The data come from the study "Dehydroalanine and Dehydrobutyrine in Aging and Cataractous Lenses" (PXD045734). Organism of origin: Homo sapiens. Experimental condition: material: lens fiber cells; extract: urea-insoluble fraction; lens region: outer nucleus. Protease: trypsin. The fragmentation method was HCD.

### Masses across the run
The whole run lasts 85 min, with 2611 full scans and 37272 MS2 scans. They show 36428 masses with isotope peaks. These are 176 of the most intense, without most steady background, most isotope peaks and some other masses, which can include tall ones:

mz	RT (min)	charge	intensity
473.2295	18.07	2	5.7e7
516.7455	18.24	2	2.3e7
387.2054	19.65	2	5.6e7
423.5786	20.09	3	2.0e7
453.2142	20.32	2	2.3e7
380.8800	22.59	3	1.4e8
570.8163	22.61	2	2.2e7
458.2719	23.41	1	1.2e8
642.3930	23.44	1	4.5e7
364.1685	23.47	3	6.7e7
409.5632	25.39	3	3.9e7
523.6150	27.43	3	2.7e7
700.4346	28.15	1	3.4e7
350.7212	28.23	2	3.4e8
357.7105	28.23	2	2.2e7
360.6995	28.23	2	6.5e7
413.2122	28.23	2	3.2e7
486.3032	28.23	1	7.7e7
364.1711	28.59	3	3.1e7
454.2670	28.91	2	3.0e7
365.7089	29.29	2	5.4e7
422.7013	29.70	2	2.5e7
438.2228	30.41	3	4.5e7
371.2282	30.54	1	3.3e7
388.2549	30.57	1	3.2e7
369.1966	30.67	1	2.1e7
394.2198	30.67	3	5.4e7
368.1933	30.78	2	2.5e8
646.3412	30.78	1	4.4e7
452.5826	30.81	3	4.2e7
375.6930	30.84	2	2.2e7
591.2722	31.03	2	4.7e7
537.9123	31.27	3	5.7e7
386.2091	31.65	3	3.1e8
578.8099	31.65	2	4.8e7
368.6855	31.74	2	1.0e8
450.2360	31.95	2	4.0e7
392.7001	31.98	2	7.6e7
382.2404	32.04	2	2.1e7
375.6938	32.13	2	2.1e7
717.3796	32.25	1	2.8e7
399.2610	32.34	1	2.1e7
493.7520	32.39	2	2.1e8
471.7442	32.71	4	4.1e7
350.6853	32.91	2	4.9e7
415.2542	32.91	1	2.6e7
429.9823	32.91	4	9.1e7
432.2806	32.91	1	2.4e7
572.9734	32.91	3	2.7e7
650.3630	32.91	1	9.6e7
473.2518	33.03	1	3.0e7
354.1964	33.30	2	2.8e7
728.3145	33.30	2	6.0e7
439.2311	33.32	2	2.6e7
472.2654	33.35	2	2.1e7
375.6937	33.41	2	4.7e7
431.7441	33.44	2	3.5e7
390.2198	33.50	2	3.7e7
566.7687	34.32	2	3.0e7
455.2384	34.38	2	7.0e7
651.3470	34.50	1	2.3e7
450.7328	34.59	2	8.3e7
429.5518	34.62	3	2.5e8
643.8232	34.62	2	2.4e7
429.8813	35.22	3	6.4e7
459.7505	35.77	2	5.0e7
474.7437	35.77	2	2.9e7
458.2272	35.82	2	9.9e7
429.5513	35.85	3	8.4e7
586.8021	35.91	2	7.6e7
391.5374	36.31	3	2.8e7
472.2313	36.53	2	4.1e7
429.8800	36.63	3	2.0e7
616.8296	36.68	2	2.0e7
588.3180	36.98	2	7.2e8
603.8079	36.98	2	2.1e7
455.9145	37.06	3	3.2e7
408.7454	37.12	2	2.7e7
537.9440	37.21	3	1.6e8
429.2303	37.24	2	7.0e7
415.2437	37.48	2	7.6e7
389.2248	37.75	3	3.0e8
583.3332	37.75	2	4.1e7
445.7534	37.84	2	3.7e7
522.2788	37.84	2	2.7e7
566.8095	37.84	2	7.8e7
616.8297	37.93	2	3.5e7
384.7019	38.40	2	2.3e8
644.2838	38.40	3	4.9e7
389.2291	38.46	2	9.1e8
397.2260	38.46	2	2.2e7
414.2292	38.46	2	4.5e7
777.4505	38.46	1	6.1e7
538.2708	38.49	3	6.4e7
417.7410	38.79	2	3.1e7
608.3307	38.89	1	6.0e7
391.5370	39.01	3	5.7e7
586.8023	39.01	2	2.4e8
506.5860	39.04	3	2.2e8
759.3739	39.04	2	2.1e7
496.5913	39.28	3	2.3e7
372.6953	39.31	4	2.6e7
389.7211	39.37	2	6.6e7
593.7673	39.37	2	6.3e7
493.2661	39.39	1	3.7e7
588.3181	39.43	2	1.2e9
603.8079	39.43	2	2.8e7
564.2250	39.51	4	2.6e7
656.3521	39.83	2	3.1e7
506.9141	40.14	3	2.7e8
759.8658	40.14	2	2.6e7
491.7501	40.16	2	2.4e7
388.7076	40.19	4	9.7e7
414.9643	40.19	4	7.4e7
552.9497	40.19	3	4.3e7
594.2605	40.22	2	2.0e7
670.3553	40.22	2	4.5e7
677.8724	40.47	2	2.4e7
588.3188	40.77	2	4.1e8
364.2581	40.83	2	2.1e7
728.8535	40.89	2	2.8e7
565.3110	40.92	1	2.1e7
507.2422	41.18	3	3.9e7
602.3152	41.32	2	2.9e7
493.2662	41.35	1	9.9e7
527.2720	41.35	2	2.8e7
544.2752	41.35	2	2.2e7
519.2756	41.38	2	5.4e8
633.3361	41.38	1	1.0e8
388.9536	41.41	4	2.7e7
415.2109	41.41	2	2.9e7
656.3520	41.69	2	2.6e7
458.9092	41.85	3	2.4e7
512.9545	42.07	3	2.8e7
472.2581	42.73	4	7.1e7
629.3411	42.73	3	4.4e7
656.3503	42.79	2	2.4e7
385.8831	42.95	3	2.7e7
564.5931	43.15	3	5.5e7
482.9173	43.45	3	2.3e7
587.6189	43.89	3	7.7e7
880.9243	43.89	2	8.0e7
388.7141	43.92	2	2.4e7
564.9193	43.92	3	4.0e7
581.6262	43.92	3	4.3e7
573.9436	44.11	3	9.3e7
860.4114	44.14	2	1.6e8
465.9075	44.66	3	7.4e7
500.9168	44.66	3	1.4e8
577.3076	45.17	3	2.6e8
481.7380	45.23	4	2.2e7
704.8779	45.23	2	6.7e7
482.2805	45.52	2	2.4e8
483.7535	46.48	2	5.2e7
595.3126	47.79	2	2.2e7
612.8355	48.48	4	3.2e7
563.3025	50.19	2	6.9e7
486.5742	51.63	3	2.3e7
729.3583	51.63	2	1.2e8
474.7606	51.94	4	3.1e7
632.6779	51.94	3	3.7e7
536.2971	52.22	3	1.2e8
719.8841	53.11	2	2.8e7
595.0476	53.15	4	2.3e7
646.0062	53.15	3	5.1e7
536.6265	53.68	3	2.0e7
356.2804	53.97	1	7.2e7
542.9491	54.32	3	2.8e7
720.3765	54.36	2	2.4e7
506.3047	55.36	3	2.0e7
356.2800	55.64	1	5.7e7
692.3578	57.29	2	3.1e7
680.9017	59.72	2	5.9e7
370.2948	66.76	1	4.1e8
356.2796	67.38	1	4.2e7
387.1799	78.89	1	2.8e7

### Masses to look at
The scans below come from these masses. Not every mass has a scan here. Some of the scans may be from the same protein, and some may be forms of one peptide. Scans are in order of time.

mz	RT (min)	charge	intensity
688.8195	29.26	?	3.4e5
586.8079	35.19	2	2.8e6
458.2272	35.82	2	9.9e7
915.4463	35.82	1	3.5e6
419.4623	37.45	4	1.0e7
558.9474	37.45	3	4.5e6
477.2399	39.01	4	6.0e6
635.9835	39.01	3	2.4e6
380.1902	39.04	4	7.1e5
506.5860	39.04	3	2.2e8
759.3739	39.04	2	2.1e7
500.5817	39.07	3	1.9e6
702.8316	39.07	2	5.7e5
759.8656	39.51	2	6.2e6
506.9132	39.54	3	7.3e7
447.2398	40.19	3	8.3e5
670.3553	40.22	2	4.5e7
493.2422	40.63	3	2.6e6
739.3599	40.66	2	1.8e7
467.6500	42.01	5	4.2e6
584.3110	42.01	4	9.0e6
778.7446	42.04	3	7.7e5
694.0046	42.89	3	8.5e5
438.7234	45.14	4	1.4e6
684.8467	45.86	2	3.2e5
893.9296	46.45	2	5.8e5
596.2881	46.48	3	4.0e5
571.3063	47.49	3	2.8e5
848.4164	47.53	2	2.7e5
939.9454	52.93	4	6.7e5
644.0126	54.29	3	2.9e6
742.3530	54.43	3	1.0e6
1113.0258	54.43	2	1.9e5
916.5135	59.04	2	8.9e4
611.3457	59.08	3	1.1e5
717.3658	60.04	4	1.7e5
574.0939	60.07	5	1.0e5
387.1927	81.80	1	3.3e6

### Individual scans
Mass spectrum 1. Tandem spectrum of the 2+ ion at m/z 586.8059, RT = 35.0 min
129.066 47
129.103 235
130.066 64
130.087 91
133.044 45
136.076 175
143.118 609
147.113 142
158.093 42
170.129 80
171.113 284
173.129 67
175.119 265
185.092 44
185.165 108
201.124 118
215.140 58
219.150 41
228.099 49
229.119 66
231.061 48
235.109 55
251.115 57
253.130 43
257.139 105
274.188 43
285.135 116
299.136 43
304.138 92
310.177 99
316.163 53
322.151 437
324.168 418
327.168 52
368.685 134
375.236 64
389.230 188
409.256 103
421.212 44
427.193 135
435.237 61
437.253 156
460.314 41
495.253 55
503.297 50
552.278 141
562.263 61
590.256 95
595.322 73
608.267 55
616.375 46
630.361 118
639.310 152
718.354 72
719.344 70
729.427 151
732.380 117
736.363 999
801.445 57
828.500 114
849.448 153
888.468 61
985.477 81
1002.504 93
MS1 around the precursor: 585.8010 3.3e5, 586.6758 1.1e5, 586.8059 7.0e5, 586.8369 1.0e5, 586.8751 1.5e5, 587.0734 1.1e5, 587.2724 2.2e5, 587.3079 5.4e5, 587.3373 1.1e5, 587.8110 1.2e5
Assigned peaks: y1 +K = 147.11, y2 +Y = 310.18, y4 +GQ = 495.25, y5 +G = 552.28, y6 +S = 639.31, y7 +P = 736.36, y7 2+ = 368.69, y8 +L = 849.45, y9 +H[+15.9949] = 1002.50, b2 +AV = 171.11, b3 +H[+15.9949] = 324.17, b4 +L = 437.25, y1-H2O = 129.10, y1-NH3 = 130.09, y3-NH3 = 421.21, y7-H2O = 718.35, y7-NH3 = 719.34, y9-NH3 = 985.48, a2 = 143.12, a4 = 409.26, internal PS = 185.09, internal VH[+15.9949] = 253.13, internal PSGG = 299.14, internal PSGGQ = 427.19, internal PSGGQY = 590.26, imm Y = 136.08
Rank 1: AVH[+15.9949]LPSGGQYK [90%]
From: Gamma-crystallin S (CRYGS, P22914)

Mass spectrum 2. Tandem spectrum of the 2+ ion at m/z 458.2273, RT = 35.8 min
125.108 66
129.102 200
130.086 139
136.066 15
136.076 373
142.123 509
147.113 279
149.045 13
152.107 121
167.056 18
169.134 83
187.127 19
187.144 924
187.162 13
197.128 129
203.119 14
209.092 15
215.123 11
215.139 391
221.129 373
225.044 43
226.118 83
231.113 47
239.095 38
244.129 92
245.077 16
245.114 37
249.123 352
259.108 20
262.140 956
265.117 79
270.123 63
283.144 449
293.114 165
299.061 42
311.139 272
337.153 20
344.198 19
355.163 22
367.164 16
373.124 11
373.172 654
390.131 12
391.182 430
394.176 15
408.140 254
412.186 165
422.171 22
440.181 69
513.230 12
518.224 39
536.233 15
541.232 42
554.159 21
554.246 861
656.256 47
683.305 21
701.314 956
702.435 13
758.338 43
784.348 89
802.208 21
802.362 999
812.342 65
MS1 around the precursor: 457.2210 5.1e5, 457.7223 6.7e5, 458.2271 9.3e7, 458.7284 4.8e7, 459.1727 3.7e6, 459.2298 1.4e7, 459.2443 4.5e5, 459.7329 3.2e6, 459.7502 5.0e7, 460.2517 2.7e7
Assigned peaks: y1 +K = 147.11, y2 +D = 262.14, y3 +E = 391.18, y4 +Y = 554.25, y5 +F = 701.31, y6 +T = 802.36, b2 +IT = 215.14, y1-H2O = 129.10, y1-NH3 = 130.09, y2-H2O = 244.13, y2-NH3 = 245.11, y3-H2O = 373.17, y4-H2O = 536.23, y5-H2O = 683.31, y6-H2O = 784.35, b2-H2O = 197.13, b3-H2O = 344.20, a2 = 187.14, internal TF-CO = 221.13, internal TF-H2O = 231.11, internal ED = 245.08, internal TF = 249.12, internal YE-CO = 265.12, internal FY-CO = 283.14, internal YE = 293.11, internal FY = 311.14, internal YED-H2O = 390.13, internal TFY-H2O = 394.18, internal YED = 408.14, internal TFY = 412.19, internal FYE-H2O = 422.17, internal FYE = 440.18, internal TFYE = 541.23, imm Y = 136.08
Rank 1: ITFYEDK [99%]
From: Gamma-crystallin S (CRYGS, P22914)

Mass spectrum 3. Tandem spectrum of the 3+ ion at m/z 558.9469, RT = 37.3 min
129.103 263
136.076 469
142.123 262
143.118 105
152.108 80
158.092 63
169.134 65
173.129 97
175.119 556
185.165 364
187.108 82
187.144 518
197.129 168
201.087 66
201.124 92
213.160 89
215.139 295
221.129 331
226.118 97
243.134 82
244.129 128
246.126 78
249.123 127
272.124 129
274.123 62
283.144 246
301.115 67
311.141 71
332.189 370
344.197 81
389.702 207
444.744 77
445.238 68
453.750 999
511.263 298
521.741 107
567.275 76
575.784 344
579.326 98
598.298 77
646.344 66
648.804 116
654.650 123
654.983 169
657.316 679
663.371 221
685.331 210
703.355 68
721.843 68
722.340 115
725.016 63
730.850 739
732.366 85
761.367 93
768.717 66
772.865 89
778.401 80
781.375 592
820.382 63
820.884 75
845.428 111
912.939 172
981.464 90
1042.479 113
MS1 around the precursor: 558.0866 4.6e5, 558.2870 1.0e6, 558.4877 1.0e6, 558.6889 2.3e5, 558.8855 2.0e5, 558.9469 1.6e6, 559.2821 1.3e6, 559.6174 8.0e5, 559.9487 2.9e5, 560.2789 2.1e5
Assigned peaks: y1 +R = 175.12, y5 = 663.37, y5 2+ = 332.19, y6 +N[+0.9840] = 778.40, y6 2+ = 389.70, y7 2+ +K = 453.75, y8 2+ +D = 511.26, y9 2+ +E = 575.78, y10 2+ +Y = 657.32, y11 2+ +F = 730.85, y12 2+ +T = 781.38, b2 +IT = 215.14, y1-NH3 = 158.09, y5-NH3 = 646.34, y6-NH3 = 761.37, y7-NH3 2+ = 445.24, y9-NH3 2+ = 567.28, y10-NH3 2+ = 648.80, y11-H2O 2+ = 721.84, y11-NH3 2+ = 722.34, y12-NH3 2+ = 772.87, b2-H2O = 197.13, b3-H2O = 344.20, a2 = 187.14, internal TF-CO = 221.13, internal DK = 244.13, internal TF = 249.12, internal FY-CO = 283.14, internal FY = 311.14, imm Y = 136.08
Rank 1: ITFYEDKN[+0.9840]FQGRR [99%]
From: Gamma-crystallin S (CRYGS, P22914)

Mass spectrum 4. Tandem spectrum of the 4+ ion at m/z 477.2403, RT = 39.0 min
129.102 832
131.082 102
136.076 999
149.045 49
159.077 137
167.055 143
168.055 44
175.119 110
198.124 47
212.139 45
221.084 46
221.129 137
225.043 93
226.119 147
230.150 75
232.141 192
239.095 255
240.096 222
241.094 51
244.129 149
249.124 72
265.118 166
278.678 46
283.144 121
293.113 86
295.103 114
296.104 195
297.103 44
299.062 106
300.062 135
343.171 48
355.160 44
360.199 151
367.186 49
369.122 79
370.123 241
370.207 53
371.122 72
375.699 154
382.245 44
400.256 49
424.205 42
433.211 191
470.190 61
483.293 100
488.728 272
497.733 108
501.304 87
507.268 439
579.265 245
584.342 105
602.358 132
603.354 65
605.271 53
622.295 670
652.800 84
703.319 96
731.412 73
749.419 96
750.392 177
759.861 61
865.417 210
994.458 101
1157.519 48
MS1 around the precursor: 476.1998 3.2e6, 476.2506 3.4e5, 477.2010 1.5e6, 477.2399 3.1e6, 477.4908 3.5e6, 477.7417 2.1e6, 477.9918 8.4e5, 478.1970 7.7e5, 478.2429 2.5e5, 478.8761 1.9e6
Assigned peaks: y1 +R = 175.12, y2 +G = 232.14, y3 +Q = 360.20, y4 +F = 507.27, y5 +N[+0.9840] = 622.30, y6 +K = 750.39, y6 2+ = 375.70, y7 +D = 865.42, y7 2+ = 433.21, y8 +E = 994.46, y8 2+ = 497.73, y9 +Y = 1157.52, y9 2+ = 579.27, y10 2+ +F = 652.80, y11 2+ +T = 703.32, y12 2+ +I = 759.86, b2 +TG = 159.08, b5 +TKI = 501.30, b6 +T = 602.36, b7 +F = 749.42, y3-NH3 = 343.17, y5-NH3 = 605.27, y6-NH3 2+ = 367.19, y7-H2O 2+ = 424.21, y8-H2O 2+ = 488.73, b4-H2O = 370.21, b5-H2O = 483.29, b6-H2O = 584.34, b7-H2O = 731.41, a2 = 131.08, internal TK-H2O = 212.14, internal TF-CO = 221.13, internal TK = 230.15, internal DK = 244.13, internal TF = 249.12, internal YE-CO = 265.12, internal YE = 293.11, internal GTKI = 400.26, imm Y = 136.08
Rank 1: TGTKITFYEDKN[+0.9840]FQGR [99%]
From: Gamma-crystallin S (CRYGS, P22914)

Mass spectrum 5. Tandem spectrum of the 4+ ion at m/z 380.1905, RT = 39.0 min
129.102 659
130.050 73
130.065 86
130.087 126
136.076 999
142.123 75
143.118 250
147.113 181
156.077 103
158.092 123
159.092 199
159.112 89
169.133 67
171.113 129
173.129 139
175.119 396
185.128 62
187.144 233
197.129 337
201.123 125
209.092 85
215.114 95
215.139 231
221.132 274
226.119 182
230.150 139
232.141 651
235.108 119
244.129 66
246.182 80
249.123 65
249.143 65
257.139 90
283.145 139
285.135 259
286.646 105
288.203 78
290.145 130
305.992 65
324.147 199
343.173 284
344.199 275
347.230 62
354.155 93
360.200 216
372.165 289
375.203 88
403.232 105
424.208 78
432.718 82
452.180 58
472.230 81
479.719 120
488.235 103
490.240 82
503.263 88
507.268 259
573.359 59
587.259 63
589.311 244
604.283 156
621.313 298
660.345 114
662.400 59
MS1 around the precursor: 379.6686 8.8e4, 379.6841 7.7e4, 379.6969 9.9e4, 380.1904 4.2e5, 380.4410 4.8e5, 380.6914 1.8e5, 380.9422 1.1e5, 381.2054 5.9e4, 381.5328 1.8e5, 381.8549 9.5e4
Relative to scan 3, the neutral mass is about 157.09 Da lighter. The peaks in common include that scan's b2 and y1. Moved by the same mass, divided by the ion's charge: scan 3's y6 to 621.31 (y5 here), y7 2+ to 375.20 (y6 2+ here), y8 2+ to 432.72 (y7 2+ here).
Assigned peaks: y1 +R = 175.12, y2 +G = 232.14, y3 +Q = 360.20, y4 +F = 507.27, y5 +N = 621.31, y6 2+ +K = 375.20, y7 2+ +D = 432.72, b2 +IT = 215.14, y1-NH3 = 158.09, y2-NH3 = 215.11, y3-NH3 = 343.17, y4-NH3 = 490.24, y5-NH3 = 604.28, y7-NH3 2+ = 424.21, y8-H2O 2+ = 488.24, b2-H2O = 197.13, b3-H2O = 344.20, a2 = 187.14, internal DK = 244.13, internal TF = 249.12, imm Y = 136.08
Rank 1: ITFYEDKNFQGR [99%]
From: Gamma-crystallin S (CRYGS, P22914)

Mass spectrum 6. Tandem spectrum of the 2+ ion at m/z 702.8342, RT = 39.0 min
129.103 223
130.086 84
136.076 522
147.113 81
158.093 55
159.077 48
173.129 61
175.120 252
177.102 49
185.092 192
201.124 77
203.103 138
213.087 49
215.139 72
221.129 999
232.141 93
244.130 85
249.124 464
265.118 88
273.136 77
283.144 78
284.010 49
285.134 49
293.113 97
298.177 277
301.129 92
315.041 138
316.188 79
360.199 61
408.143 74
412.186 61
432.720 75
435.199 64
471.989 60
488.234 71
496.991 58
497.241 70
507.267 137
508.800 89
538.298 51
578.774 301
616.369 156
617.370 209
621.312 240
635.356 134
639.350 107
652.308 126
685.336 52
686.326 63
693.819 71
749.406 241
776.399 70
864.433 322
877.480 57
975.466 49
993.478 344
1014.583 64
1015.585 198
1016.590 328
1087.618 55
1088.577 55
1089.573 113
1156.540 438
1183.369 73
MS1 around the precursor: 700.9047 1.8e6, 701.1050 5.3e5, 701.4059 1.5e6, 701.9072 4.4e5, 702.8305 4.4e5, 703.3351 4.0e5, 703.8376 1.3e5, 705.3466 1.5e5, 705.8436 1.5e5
Against scan 5, the neutral mass is about 113.08 Da lighter. The two peak together, so the shorter may have broken off the longer in the ion source. Shared peaks include scan 5's y1, y2, y3, y4, y5 and y7 2+.
Assigned peaks: y1 +R = 175.12, y2 +G = 232.14, y3 +Q = 360.20, y4 +F = 507.27, y5 +N = 621.31, y6 +K = 749.41, y7 +D = 864.43, y7 2+ = 432.72, y8 +E = 993.48, y8 2+ = 497.24, y9 +Y = 1156.54, y9 2+ = 578.77, y10 2+ +F = 652.31, b2 +TF = 249.12, b3 +Y = 412.19, y1-NH3 = 158.09, y8-H2O = 975.47, y8-H2O 2+ = 488.23, a2 = 221.13, internal DK = 244.13, internal YE-CO = 265.12, internal YE = 293.11, internal YED = 408.14, imm Y = 136.08
Rank 1: TFYEDKNFQGR [99%]
From: Gamma-crystallin S (CRYGS, P22914)

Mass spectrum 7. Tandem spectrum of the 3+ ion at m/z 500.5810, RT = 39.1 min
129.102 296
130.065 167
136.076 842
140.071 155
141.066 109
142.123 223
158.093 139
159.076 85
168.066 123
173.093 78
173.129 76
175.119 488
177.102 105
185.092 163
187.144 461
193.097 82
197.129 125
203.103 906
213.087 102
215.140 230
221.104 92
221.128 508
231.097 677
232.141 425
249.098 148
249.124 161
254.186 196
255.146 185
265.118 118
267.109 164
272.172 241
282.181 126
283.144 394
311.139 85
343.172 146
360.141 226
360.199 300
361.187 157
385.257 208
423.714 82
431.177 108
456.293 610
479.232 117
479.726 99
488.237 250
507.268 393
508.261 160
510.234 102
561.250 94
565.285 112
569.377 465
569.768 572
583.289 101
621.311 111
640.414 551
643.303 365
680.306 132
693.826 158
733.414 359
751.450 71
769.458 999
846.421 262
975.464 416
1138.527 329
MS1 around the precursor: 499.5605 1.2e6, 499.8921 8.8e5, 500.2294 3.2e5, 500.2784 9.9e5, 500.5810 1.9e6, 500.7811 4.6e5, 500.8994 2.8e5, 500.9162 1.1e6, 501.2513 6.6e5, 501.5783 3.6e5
Compared with scan 5, this peptide measures about 18.01 Da lighter. Recurring here: that scan's b2, y1, y2, y3, y4 and y5. Moved by the same mass, divided by the ion's charge: that scan's y7 2+ to 423.71.
Assigned peaks: y1 +R = 175.12, y2 +G = 232.14, y3 +Q = 360.20, y4 +F = 507.27, y5 +N = 621.31, y7 +D[-18.0106]K = 846.42, y7 2+ = 423.71, y8 +E = 975.46, y8 2+ = 488.24, y9 +Y = 1138.53, y9 2+ = 569.77, y10 2+ +F = 643.30, y11 2+ +T = 693.83, b2 +IT = 215.14, y1-NH3 = 158.09, y3-NH3 = 343.17, y8-H2O 2+ = 479.23, y8-NH3 2+ = 479.73, y9-NH3 2+ = 561.25, b2-H2O = 197.13, a2 = 187.14, imm Y = 136.08
Rank 1: ITFYED[-18.0106]KNFQGR [90%]
From: Gamma-crystallin S (CRYGS, P22914)

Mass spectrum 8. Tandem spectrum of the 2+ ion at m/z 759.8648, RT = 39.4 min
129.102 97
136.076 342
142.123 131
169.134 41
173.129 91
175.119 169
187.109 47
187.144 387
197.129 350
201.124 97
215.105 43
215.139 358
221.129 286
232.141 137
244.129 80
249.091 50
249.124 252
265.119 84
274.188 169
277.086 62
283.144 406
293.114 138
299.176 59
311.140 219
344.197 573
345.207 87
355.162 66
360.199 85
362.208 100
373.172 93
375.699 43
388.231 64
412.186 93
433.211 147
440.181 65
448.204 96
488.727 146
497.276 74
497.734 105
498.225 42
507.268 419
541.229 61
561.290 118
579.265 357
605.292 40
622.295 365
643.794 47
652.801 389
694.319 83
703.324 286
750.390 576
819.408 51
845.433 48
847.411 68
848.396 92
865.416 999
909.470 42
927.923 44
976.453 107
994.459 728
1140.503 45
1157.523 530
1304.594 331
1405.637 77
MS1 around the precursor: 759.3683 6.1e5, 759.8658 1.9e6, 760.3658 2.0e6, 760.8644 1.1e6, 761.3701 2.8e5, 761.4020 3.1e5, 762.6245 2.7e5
Compared with scan 5, the neutral mass is about 0.98 Da heavier. Recurring here: scan 5's b2, y1, y2, y3 and y4. Moved by the same mass, divided by the ion's charge: that scan's y5 to 622.30, y6 2+ to 375.70, y7 2+ to 433.21.
Assigned peaks: y1 +R = 175.12, y2 +G = 232.14, y3 +Q = 360.20, y4 +F = 507.27, y5 +N[+0.9840] = 622.30, y6 +K = 750.39, y6 2+ = 375.70, y7 +D = 865.42, y7 2+ = 433.21, y8 +E = 994.46, y8 2+ = 497.73, y9 +Y = 1157.52, y9 2+ = 579.27, y10 +F = 1304.59, y10 2+ = 652.80, y11 +T = 1405.64, y11 2+ = 703.32, b2 +IT = 215.14, b3 +F = 362.21, y7-H2O = 847.41, y7-NH3 = 848.40, y8-H2O = 976.45, y8-H2O 2+ = 488.73, y9-NH3 = 1140.50, y10-H2O 2+ = 643.79, y11-H2O 2+ = 694.32, b2-H2O = 197.13, b3-H2O = 344.20, b8-NH3 2+ = 498.23, a2 = 187.14, internal TF-CO = 221.13, internal DK = 244.13, internal TF = 249.12, internal YE-CO = 265.12, internal FY-CO = 283.14, internal YE = 293.11, internal FY = 311.14, internal EDK-H2O = 355.16, internal EDK = 373.17, internal TFY = 412.19, internal FYE = 440.18, internal TFYE = 541.23, imm Y = 136.08
Rank 1: ITFYEDKN[+0.9840]FQGR [99%]
From: Gamma-crystallin S (CRYGS, P22914)

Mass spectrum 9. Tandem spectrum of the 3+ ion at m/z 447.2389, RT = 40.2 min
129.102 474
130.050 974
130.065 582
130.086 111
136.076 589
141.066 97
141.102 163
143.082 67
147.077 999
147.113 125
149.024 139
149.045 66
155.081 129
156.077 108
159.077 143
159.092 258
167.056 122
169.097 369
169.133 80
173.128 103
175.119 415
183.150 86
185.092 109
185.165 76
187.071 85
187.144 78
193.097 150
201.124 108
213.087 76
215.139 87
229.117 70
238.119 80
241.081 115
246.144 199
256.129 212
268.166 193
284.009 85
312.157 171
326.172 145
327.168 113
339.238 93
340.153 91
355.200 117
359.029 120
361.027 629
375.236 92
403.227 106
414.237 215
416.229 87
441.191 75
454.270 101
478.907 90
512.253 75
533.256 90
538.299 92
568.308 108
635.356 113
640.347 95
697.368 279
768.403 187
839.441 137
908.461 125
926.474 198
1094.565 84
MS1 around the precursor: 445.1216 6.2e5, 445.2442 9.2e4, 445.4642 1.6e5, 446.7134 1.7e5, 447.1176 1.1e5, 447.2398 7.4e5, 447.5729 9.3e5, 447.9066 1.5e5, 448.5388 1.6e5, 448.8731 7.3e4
Assigned peaks: y1 +Q = 147.08, y2 +V = 246.14, y4 +PA = 414.24, b3 +KPI = 339.24, b4 +D = 454.27, b5 +W = 640.35, b6 +G = 697.37, b7 +A = 768.40, b8 +A = 839.44, b9 +S = 926.47, b11 +PA = 1094.57, y1-NH3 = 130.05, y2-NH3 = 229.12, b9-H2O = 908.46, internal ASP-H2O = 238.12, internal ASP = 256.13, internal PAV = 268.17, internal PID = 326.17, internal AASP = 327.17, internal SPAV = 355.20, internal PIDW = 512.25, imm W = 159.09
Rank 1: KPIDWGAASPAVQ [99%]
From: Gamma-crystallin S (CRYGS, P22914)

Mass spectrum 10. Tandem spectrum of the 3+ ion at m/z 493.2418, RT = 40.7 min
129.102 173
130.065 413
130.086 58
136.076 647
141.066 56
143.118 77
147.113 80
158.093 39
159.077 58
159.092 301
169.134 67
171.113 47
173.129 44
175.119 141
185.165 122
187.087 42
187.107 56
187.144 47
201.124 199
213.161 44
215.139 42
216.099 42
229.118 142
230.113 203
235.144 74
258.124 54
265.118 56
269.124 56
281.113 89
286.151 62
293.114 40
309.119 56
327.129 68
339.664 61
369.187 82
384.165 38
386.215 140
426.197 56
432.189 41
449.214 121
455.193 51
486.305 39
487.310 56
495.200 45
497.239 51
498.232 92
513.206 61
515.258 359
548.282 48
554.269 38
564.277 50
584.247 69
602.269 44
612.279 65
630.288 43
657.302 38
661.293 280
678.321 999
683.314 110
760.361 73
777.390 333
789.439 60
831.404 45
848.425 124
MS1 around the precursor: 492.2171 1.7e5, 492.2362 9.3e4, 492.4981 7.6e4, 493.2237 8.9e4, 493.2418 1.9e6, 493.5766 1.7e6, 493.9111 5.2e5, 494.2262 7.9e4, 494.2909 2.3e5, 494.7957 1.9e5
Assigned peaks: y2 +PN = 230.11, y3 +R = 386.22, y4 +E = 515.26, y5 +Y = 678.32, y5 2+ = 339.66, y6 +V = 777.39, y7 +A = 848.43, b2 +VE = 229.12, b6 = 630.29, y3-NH3 = 369.19, y4-NH3 = 498.23, y5-NH3 = 661.29, y6-NH3 = 760.36, y7-NH3 = 831.40, b5-H2O = 426.20, b6-H2O = 612.28, b7-H2O = 683.31, a2 = 201.12, internal GT-H2O = 141.07, internal AV-CO = 143.12, internal GT = 159.08, internal AV = 171.11, internal GGT = 216.10, internal WA = 258.12, internal YE-CO = 265.12, internal ER = 286.15, internal YE = 293.11, internal YER = 449.21, internal VYER = 548.28, imm Y = 136.08, imm W = 159.09
Rank 1: VEGGTWAVYERPN [99%]
From: Gamma-crystallin S (CRYGS, P22914)

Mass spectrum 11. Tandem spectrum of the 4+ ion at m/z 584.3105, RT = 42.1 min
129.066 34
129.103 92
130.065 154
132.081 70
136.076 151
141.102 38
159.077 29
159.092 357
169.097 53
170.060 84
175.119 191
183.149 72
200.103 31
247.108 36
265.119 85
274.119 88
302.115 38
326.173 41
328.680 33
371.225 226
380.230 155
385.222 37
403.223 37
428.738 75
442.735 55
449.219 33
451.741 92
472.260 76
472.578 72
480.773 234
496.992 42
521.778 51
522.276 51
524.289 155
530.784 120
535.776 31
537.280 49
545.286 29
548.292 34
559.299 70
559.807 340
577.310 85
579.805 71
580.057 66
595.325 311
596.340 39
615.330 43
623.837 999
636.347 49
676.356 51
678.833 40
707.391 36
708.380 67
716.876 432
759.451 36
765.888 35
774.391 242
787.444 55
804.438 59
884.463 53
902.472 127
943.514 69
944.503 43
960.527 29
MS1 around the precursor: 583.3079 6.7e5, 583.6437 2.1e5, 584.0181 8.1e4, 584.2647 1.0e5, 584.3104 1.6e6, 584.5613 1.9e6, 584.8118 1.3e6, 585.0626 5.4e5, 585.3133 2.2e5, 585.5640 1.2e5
Assigned peaks: y1 +R = 175.12, y8 2+ = 480.77, y9 2+ +S = 524.29, y10 2+ +A = 559.81, y11 2+ +A = 595.33, y12 2+ +G = 623.84, y13 2+ +W = 716.88, y14 2+ +D = 774.39, y17 2+ +KPI = 943.51, b3 +EYR = 449.22, b4 +K = 577.31, b6 +PI = 787.44, b7 +D = 902.47, b7 2+ = 451.74, y4-NH3 = 548.29, y5-NH3 = 676.36, y8-NH3 2+ = 472.26, b4-H2O = 559.30, b5-H2O 2+ = 328.68, b6-H2O 2+ = 385.22, b7-H2O = 884.46, b7-H2O 2+ = 442.74, b8-H2O 2+ = 535.78, b12-H2O 2+ = 678.83, a2 = 265.12, a6 = 759.45, p-H2O 4+ = 579.81, p-NH3 4+ = 580.06, internal GA = 129.07, internal PA-CO = 141.10, internal AS = 159.08, internal PA = 169.10, internal GAA = 200.10, internal DW-CO = 274.12, internal DW = 302.12, internal PID = 326.17, imm Y = 136.08, imm W = 159.09
Rank 1: EYRKPIDWGAASPAVQSFRR [99%]
From: Gamma-crystallin S (CRYGS, P22914)

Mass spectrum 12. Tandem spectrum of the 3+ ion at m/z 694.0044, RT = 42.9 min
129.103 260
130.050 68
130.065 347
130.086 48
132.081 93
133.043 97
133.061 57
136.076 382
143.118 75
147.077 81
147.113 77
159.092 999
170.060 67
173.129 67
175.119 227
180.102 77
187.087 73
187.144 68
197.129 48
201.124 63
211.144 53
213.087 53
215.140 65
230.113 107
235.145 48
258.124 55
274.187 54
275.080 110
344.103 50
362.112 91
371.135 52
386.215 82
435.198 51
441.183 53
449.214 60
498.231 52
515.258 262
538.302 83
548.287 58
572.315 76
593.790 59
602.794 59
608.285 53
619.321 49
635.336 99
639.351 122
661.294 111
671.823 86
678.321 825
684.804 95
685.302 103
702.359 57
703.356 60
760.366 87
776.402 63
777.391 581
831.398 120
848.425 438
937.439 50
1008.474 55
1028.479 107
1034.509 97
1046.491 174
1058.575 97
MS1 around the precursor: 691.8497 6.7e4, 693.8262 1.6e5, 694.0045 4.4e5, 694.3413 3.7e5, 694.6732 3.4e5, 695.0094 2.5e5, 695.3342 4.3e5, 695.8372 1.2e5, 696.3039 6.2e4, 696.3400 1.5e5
Relative to scan 10, the neutral mass is about 602.29 Da heavier. The peaks in common include that scan's y2, y3, y4, y5, y6 and y7. Moved by the same mass: that scan's b2 to 831.40 (b7 here).
Assigned peaks: y1 +N = 133.06, y2 +P = 230.11, y3 +R = 386.22, y4 +E = 515.26, y5 +Y = 678.32, y6 +V = 777.39, y7 +A = 848.43, y8 +W = 1034.51, b2 +C[+57.0215]N = 275.08, b3 +S = 362.11, b6 +IKV = 702.36, b7 +E = 831.40, b10 +GGT = 1046.49, y2-NH3 = 213.09, y4-NH3 = 498.23, y5-NH3 = 661.29, y6-NH3 = 760.37, b3-H2O = 344.10, b10-H2O = 1028.48, a1 = 133.04, internal SI-CO = 173.13, internal SI = 201.12, internal WA = 258.12, internal YER = 449.21, imm Y = 136.08, imm W = 159.09
Rank 1: C[+57.0215]NSIKVEGGTWAVYERPN [99%]
From: Gamma-crystallin S (CRYGS, P22914)

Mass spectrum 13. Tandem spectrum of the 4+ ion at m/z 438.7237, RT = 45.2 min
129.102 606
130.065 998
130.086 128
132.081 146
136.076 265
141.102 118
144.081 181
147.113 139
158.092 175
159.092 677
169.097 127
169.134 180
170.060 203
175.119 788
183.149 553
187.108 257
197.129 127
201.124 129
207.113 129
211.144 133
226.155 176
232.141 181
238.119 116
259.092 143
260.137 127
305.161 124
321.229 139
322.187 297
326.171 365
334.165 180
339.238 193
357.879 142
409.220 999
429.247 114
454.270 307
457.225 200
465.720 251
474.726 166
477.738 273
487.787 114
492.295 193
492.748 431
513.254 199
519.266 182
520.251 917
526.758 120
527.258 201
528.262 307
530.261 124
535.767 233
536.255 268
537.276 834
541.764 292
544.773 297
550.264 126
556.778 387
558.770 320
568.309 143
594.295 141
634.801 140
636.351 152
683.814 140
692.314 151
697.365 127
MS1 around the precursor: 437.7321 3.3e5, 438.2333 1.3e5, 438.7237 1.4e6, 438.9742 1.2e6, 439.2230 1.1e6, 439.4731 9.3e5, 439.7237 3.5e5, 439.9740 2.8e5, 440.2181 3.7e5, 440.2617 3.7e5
Assigned peaks: -
Rank 1: unassigned

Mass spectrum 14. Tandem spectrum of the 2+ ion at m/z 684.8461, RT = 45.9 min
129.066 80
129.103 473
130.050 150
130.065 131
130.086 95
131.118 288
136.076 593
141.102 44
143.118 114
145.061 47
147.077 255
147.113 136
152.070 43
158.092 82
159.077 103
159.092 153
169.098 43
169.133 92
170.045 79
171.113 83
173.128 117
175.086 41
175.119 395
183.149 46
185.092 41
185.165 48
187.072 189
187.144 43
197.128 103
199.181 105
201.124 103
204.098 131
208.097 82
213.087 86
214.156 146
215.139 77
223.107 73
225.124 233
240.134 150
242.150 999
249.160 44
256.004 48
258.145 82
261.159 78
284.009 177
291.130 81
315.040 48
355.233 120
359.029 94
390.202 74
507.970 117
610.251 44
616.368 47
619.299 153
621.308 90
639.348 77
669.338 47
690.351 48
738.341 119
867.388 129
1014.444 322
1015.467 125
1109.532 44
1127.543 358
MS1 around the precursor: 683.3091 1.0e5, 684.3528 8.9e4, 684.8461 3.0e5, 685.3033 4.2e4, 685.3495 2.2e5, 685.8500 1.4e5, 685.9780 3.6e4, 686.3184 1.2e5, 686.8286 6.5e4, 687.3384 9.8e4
Assigned peaks: y1 +Q = 147.08, y2 +G = 204.10, y3 +S = 291.13, y6 +GDF = 610.25, y7 +K = 738.34, y8 +E = 867.39, y9 +F = 1014.44, y10 +I = 1127.54, b2 +IQ = 242.15, b3 +I = 355.23, y1-H2O = 129.07, y1-NH3 = 130.05, y2-NH3 = 187.07, y10-H2O = 1109.53, y11-H2O 2+ = 619.30, b2-NH3 = 225.12, a2 = 214.16, internal IFE = 390.20
Rank 1: IQIFEKGDFSGQ [99%]
From: Gamma-crystallin S (CRYGS, P22914)

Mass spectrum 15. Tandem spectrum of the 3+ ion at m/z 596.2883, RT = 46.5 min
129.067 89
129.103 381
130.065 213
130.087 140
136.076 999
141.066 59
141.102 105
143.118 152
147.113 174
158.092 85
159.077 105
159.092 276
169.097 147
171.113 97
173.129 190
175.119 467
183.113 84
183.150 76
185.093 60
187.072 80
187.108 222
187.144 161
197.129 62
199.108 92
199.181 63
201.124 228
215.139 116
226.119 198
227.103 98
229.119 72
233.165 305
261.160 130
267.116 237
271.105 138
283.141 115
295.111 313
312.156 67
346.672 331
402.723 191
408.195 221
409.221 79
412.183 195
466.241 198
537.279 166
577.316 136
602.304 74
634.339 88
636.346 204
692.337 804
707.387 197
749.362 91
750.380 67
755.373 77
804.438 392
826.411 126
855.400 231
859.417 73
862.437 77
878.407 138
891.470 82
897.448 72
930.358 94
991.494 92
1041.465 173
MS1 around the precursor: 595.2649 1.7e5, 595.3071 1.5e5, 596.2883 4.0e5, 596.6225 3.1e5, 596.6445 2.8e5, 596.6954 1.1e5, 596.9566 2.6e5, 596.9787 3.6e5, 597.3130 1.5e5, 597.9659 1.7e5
Assigned peaks: y1 +R = 175.12, y3 +YQ = 466.24, y5 +PE = 692.34, y5 2+ = 346.67, y6 +Y = 855.40, y8 +GE = 1041.47, b2 +MY = 295.11, b3 +I = 408.20, y1-NH3 = 158.09, a2 = 267.12, internal PQG = 283.14, internal PQGE = 412.18, imm Y = 136.08
Rank 1: MYILPQGEYPEYQR [99%]
From: Gamma-crystallin S (CRYGS, P22914)

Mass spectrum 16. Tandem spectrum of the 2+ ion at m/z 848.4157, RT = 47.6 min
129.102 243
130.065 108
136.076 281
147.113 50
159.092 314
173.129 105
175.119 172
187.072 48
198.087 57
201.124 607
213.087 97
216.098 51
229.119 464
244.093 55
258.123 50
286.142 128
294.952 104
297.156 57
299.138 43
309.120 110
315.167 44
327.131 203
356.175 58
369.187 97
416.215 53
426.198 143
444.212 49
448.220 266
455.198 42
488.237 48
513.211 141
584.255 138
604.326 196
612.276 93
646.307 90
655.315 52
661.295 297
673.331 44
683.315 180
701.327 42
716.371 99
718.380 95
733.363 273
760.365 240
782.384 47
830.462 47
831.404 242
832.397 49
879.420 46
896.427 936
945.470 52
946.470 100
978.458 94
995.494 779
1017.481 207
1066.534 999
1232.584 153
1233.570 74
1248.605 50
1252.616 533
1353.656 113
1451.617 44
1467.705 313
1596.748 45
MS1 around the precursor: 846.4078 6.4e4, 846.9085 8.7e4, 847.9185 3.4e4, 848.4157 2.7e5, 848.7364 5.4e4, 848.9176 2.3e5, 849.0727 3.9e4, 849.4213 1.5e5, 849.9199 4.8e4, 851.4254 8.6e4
Against scan 10, this peptide measures about 218.11 Da heavier. The peaks in common include that scan's b2. Moved by the same mass: scan 10's y2 to 448.22 (y4 here), y3 to 604.33 (y5 here), y4 to 733.36 (y6 here), y5 to 896.43 (y7 here), y6 to 995.49 (y8 here).
Assigned peaks: y4 = 448.22, y5 +R = 604.33, y6 +E = 733.36, y7 +Y = 896.43, y8 +V = 995.49, y9 +A = 1066.53, y10 +W = 1252.62, y11 +T = 1353.66, y13 +GG = 1467.71, y14 +E = 1596.75, b2 +VE = 229.12, b3 +G = 286.14, b5 +GT = 444.21, b7 +WA = 701.33, b11 = 1248.61, b12 2+ +P = 673.33, b5-H2O = 426.20, b6-H2O = 612.28, b7-H2O = 683.32, b8-H2O = 782.38, a2 = 201.12, a5 = 416.22, internal EG = 187.07, internal GGT-H2O = 198.09, internal GGT = 216.10, internal EGG = 244.09, internal WA = 258.12, imm Y = 136.08, imm W = 159.09
Rank 1: VEGGTWAVYERPNFA [99%]
From: Gamma-crystallin S (CRYGS, P22914)

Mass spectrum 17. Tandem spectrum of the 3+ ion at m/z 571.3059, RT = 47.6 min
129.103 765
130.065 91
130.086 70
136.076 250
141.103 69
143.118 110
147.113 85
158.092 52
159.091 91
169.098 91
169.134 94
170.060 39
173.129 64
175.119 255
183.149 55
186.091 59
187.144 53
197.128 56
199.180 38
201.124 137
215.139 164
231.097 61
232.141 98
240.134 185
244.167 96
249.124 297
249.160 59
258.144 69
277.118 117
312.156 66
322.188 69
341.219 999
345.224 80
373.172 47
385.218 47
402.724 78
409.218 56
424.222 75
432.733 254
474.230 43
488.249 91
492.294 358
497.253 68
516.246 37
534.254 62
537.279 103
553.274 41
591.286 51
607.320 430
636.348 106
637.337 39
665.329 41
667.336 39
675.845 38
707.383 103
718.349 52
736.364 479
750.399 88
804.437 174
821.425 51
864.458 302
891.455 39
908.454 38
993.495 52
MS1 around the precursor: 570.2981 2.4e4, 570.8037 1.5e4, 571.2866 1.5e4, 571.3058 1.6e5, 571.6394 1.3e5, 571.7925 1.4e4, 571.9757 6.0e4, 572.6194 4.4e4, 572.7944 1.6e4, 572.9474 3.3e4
Assigned peaks: y1 +R = 175.12, y2 +F = 322.19, y3 +S = 409.22, y4 +Q = 537.28, y5 +V = 636.35, y6 +A = 707.38, y7 +P = 804.44, y7 2+ = 402.72, y8 +S = 891.46, b7 = 750.40, b8 +A = 821.43, b9 +S = 908.45, y1-NH3 = 158.09, imm W = 159.09
Rank 1: KPID[-18.0106]WGAASPAVQSFR [80%]
From: Gamma-crystallin S (CRYGS, P22914), if the peptide is right

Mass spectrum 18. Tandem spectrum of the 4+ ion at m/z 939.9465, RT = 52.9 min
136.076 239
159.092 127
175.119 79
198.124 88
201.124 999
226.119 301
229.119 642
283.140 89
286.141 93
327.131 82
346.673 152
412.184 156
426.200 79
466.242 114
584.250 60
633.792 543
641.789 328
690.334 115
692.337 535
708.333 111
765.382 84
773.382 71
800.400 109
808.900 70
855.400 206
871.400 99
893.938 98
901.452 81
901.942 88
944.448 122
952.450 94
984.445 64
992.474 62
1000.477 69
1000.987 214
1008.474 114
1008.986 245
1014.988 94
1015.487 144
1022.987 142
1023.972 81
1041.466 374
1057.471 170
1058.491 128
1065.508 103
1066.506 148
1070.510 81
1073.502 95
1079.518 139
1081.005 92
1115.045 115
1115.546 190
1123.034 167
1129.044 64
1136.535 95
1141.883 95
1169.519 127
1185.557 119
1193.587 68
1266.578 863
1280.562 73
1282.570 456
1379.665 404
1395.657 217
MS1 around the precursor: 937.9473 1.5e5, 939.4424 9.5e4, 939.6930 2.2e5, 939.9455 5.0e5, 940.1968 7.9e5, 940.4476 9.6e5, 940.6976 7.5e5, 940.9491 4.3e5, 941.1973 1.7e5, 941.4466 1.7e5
Assigned peaks: -
Rank 1: unassigned

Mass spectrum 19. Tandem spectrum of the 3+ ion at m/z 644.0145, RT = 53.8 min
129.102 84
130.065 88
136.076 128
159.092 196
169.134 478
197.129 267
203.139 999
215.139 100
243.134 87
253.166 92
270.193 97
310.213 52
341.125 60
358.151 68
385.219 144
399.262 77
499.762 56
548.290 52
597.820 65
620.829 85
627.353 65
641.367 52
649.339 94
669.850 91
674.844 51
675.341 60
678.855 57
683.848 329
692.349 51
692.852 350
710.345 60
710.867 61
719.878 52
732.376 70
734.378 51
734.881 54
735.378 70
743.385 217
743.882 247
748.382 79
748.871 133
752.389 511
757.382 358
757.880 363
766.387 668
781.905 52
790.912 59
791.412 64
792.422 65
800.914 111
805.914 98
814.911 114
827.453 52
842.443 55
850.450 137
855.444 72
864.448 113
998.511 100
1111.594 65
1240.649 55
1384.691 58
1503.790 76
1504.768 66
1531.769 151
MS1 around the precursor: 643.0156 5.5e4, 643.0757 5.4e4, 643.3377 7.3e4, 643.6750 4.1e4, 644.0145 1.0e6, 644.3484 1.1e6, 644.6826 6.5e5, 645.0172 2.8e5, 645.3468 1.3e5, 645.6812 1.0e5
Assigned peaks: -
Rank 1: none found

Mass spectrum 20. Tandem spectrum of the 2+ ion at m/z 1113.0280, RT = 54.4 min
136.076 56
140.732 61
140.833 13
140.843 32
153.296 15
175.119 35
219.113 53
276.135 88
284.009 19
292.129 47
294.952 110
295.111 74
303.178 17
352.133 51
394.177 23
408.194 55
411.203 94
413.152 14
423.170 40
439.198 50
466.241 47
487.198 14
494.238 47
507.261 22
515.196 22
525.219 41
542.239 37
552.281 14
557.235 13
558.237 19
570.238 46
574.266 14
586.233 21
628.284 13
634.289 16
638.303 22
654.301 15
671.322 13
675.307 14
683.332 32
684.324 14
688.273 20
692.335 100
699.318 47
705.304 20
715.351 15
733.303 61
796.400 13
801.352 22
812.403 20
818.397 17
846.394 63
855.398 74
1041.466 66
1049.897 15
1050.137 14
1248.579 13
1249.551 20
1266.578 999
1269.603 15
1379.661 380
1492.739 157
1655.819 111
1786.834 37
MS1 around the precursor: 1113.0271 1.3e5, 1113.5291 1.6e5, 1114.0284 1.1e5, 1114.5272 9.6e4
Against scan 15, this peptide measures about 438.20 Da heavier. Shared peaks include that scan's y1, y3, y5, y6 and y8. Shifted by that mass: that scan's b2 to 733.30 (b6 here), b3 to 846.39 (b7 here).
Assigned peaks: y1 +R = 175.12, y2 +Q = 303.18, y3 +Y = 466.24, y5 +PE = 692.34, y6 +Y = 855.40, y8 +GE = 1041.47, y10 +PQ = 1266.58, y11 +L = 1379.66, y12 +I = 1492.74, y13 +Y = 1655.82, b2 +FA = 219.11, b3 +G = 276.14, b4 +Y = 439.20, b5 +M = 570.24, b6 +Y = 733.30, b7 +I = 846.39, y5-NH3 = 675.31, y10-NH3 = 1249.55, a4 = 411.20, a6 = 705.30, a7 = 818.40, internal YQ = 292.13, internal YM = 295.11, internal GYM = 352.13, internal MYI = 408.19, internal AGYM = 423.17, internal GYMY = 515.20, imm Y = 136.08
Rank 1: FAGYMYILPQGEYPEYQR [99%]
From: Gamma-crystallin S (CRYGS, P22914)

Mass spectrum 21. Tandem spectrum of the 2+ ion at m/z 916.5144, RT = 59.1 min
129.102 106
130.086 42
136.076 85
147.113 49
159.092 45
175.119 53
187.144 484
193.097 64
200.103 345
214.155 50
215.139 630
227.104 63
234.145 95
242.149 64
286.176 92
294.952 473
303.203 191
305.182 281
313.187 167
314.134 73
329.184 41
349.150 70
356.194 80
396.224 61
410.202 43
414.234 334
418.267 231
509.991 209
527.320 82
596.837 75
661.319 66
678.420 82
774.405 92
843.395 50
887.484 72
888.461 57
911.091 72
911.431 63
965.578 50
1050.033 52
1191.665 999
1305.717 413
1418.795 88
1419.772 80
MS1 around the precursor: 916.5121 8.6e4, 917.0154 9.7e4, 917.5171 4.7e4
Assigned peaks: y1 +K = 147.11, y2 +S = 234.15, y3 +A = 305.18, y4 +I = 418.27, y6 +FI = 678.42, y9 +SSL = 965.58, y11 +PE = 1191.67, y12 +N = 1305.72, y13 +L = 1418.80, b2 +TL = 215.14, b3 +A = 286.18, b4 +Q = 414.23, b5 +L = 527.32, y1-H2O = 129.10, y1-NH3 = 130.09, b4-H2O = 396.22, a2 = 187.14, internal AQ = 200.10, internal QL-CO = 214.16, internal PE = 227.10, internal QL = 242.15, internal LAQ = 313.19, internal PES = 314.13, internal QLN = 356.19, internal PESSLF = 661.32
Rank 1: TLAQLNPESSLFIIASK [99%]
From: Glucose-6-phosphate isomerase (GPI, P06744)

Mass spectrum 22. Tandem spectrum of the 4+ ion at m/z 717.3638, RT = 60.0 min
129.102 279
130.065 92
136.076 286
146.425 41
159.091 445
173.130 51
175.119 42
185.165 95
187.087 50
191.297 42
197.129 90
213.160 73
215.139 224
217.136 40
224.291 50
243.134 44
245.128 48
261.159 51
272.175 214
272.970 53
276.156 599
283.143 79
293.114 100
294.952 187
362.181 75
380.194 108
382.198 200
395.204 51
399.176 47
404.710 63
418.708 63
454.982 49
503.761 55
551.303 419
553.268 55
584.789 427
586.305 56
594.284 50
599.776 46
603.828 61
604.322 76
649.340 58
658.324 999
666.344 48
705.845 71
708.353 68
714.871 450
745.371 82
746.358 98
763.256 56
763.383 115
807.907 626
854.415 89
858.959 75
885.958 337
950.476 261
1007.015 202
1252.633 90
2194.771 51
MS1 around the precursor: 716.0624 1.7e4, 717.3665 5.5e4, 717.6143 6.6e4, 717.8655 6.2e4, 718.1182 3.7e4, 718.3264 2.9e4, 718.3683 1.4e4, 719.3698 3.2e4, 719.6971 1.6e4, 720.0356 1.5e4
Assigned peaks: y1 +R = 175.12, y4 +YRG = 551.30, y4 2+ = 276.16, y6 +PN[+0.9840] = 763.38, y6 2+ = 382.20, y9 2+ +YEL = 584.79, y10 2+ +F = 658.32, y11 2+ +I = 714.87, y12 2+ +W = 807.91, y14 2+ +GV = 885.96, y15 2+ +E = 950.48, y16 2+ +L = 1007.02, b2 +EI = 243.13, b3 +H = 380.19, b7 = 854.42, b11 = 1252.63, y6-NH3 = 746.36, b3-H2O = 362.18, b7-H2O 2+ = 418.71, a2 = 215.14, internal VL-CO = 185.17, internal VL = 213.16, internal IF = 261.16, internal YE = 293.11, internal IFYE = 553.27, imm Y = 136.08, imm W = 159.09
Rank 1: EIHSC[+57.0215]KVLEGVWIFYELPN[+0.9840]YRGR [99%]
From: Gamma-crystallin S (CRYGS, P22914)

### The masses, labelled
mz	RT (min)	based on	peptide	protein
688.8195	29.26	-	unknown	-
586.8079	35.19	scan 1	AVH[+15.9949]LPSGGQYK	CRYGS
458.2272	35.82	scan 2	ITFYEDK	CRYGS
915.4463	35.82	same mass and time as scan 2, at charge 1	ITFYEDK	CRYGS
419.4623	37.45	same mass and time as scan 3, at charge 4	ITFYEDKN[+0.9840]FQGRR	CRYGS
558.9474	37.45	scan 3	ITFYEDKN[+0.9840]FQGRR	CRYGS
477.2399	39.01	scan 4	TGTKITFYEDKN[+0.9840]FQGR	CRYGS
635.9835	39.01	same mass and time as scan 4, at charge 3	TGTKITFYEDKN[+0.9840]FQGR	CRYGS
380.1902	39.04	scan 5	ITFYEDKNFQGR	CRYGS
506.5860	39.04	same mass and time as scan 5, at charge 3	ITFYEDKNFQGR	CRYGS
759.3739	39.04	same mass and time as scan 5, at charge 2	ITFYEDKNFQGR	CRYGS
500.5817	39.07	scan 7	ITFYED[-18.0106]KNFQGR	CRYGS
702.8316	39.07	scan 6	TFYEDKNFQGR	CRYGS
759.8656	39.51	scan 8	ITFYEDKN[+0.9840]FQGR	CRYGS
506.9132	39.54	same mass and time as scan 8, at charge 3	ITFYEDKN[+0.9840]FQGR	CRYGS
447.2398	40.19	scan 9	KPIDWGAASPAVQ	CRYGS
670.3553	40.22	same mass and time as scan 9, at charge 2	KPIDWGAASPAVQ	CRYGS
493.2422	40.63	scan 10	VEGGTWAVYERPN	CRYGS
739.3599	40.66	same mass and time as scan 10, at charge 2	VEGGTWAVYERPN	CRYGS
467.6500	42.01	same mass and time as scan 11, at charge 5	EYRKPIDWGAASPAVQSFRR	CRYGS
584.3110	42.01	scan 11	EYRKPIDWGAASPAVQSFRR	CRYGS
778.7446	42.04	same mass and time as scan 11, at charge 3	EYRKPIDWGAASPAVQSFRR	CRYGS
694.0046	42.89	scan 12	C[+57.0215]NSIKVEGGTWAVYERPN	CRYGS
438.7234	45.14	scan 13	unknown	-
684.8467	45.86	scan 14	IQIFEKGDFSGQ	CRYGS
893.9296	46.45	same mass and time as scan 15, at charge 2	MYILPQGEYPEYQR	CRYGS
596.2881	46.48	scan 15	MYILPQGEYPEYQR	CRYGS
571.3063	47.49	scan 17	KPID[-18.0106]WGAASPAVQSFR (uncertain)	CRYGS, if the peptide is right
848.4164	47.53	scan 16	VEGGTWAVYERPNFA	CRYGS
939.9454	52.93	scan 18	unknown	-
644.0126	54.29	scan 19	unknown	-
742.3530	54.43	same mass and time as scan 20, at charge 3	FAGYMYILPQGEYPEYQR	CRYGS
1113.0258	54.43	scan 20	FAGYMYILPQGEYPEYQR	CRYGS
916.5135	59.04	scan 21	TLAQLNPESSLFIIASK	GPI
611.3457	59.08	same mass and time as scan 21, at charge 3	TLAQLNPESSLFIIASK	GPI
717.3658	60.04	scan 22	EIHSC[+57.0215]KVLEGVWIFYELPN[+0.9840]YRGR	CRYGS
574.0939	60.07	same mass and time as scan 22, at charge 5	EIHSC[+57.0215]KVLEGVWIFYELPN[+0.9840]YRGR	CRYGS
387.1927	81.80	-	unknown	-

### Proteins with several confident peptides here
- Scans 1, 2, 3, 4, 5, 6, 7, 8, 9, 10, 11, 12, 14, 15, 16, 20 and 22: 15 peptides of Gamma-crystallin S (CRYGS, P22914). These scans cover residues 4-20, 37-72, 85-107, 126-148 and 156-175 of its 178 residues. Scan 17 may belong here too.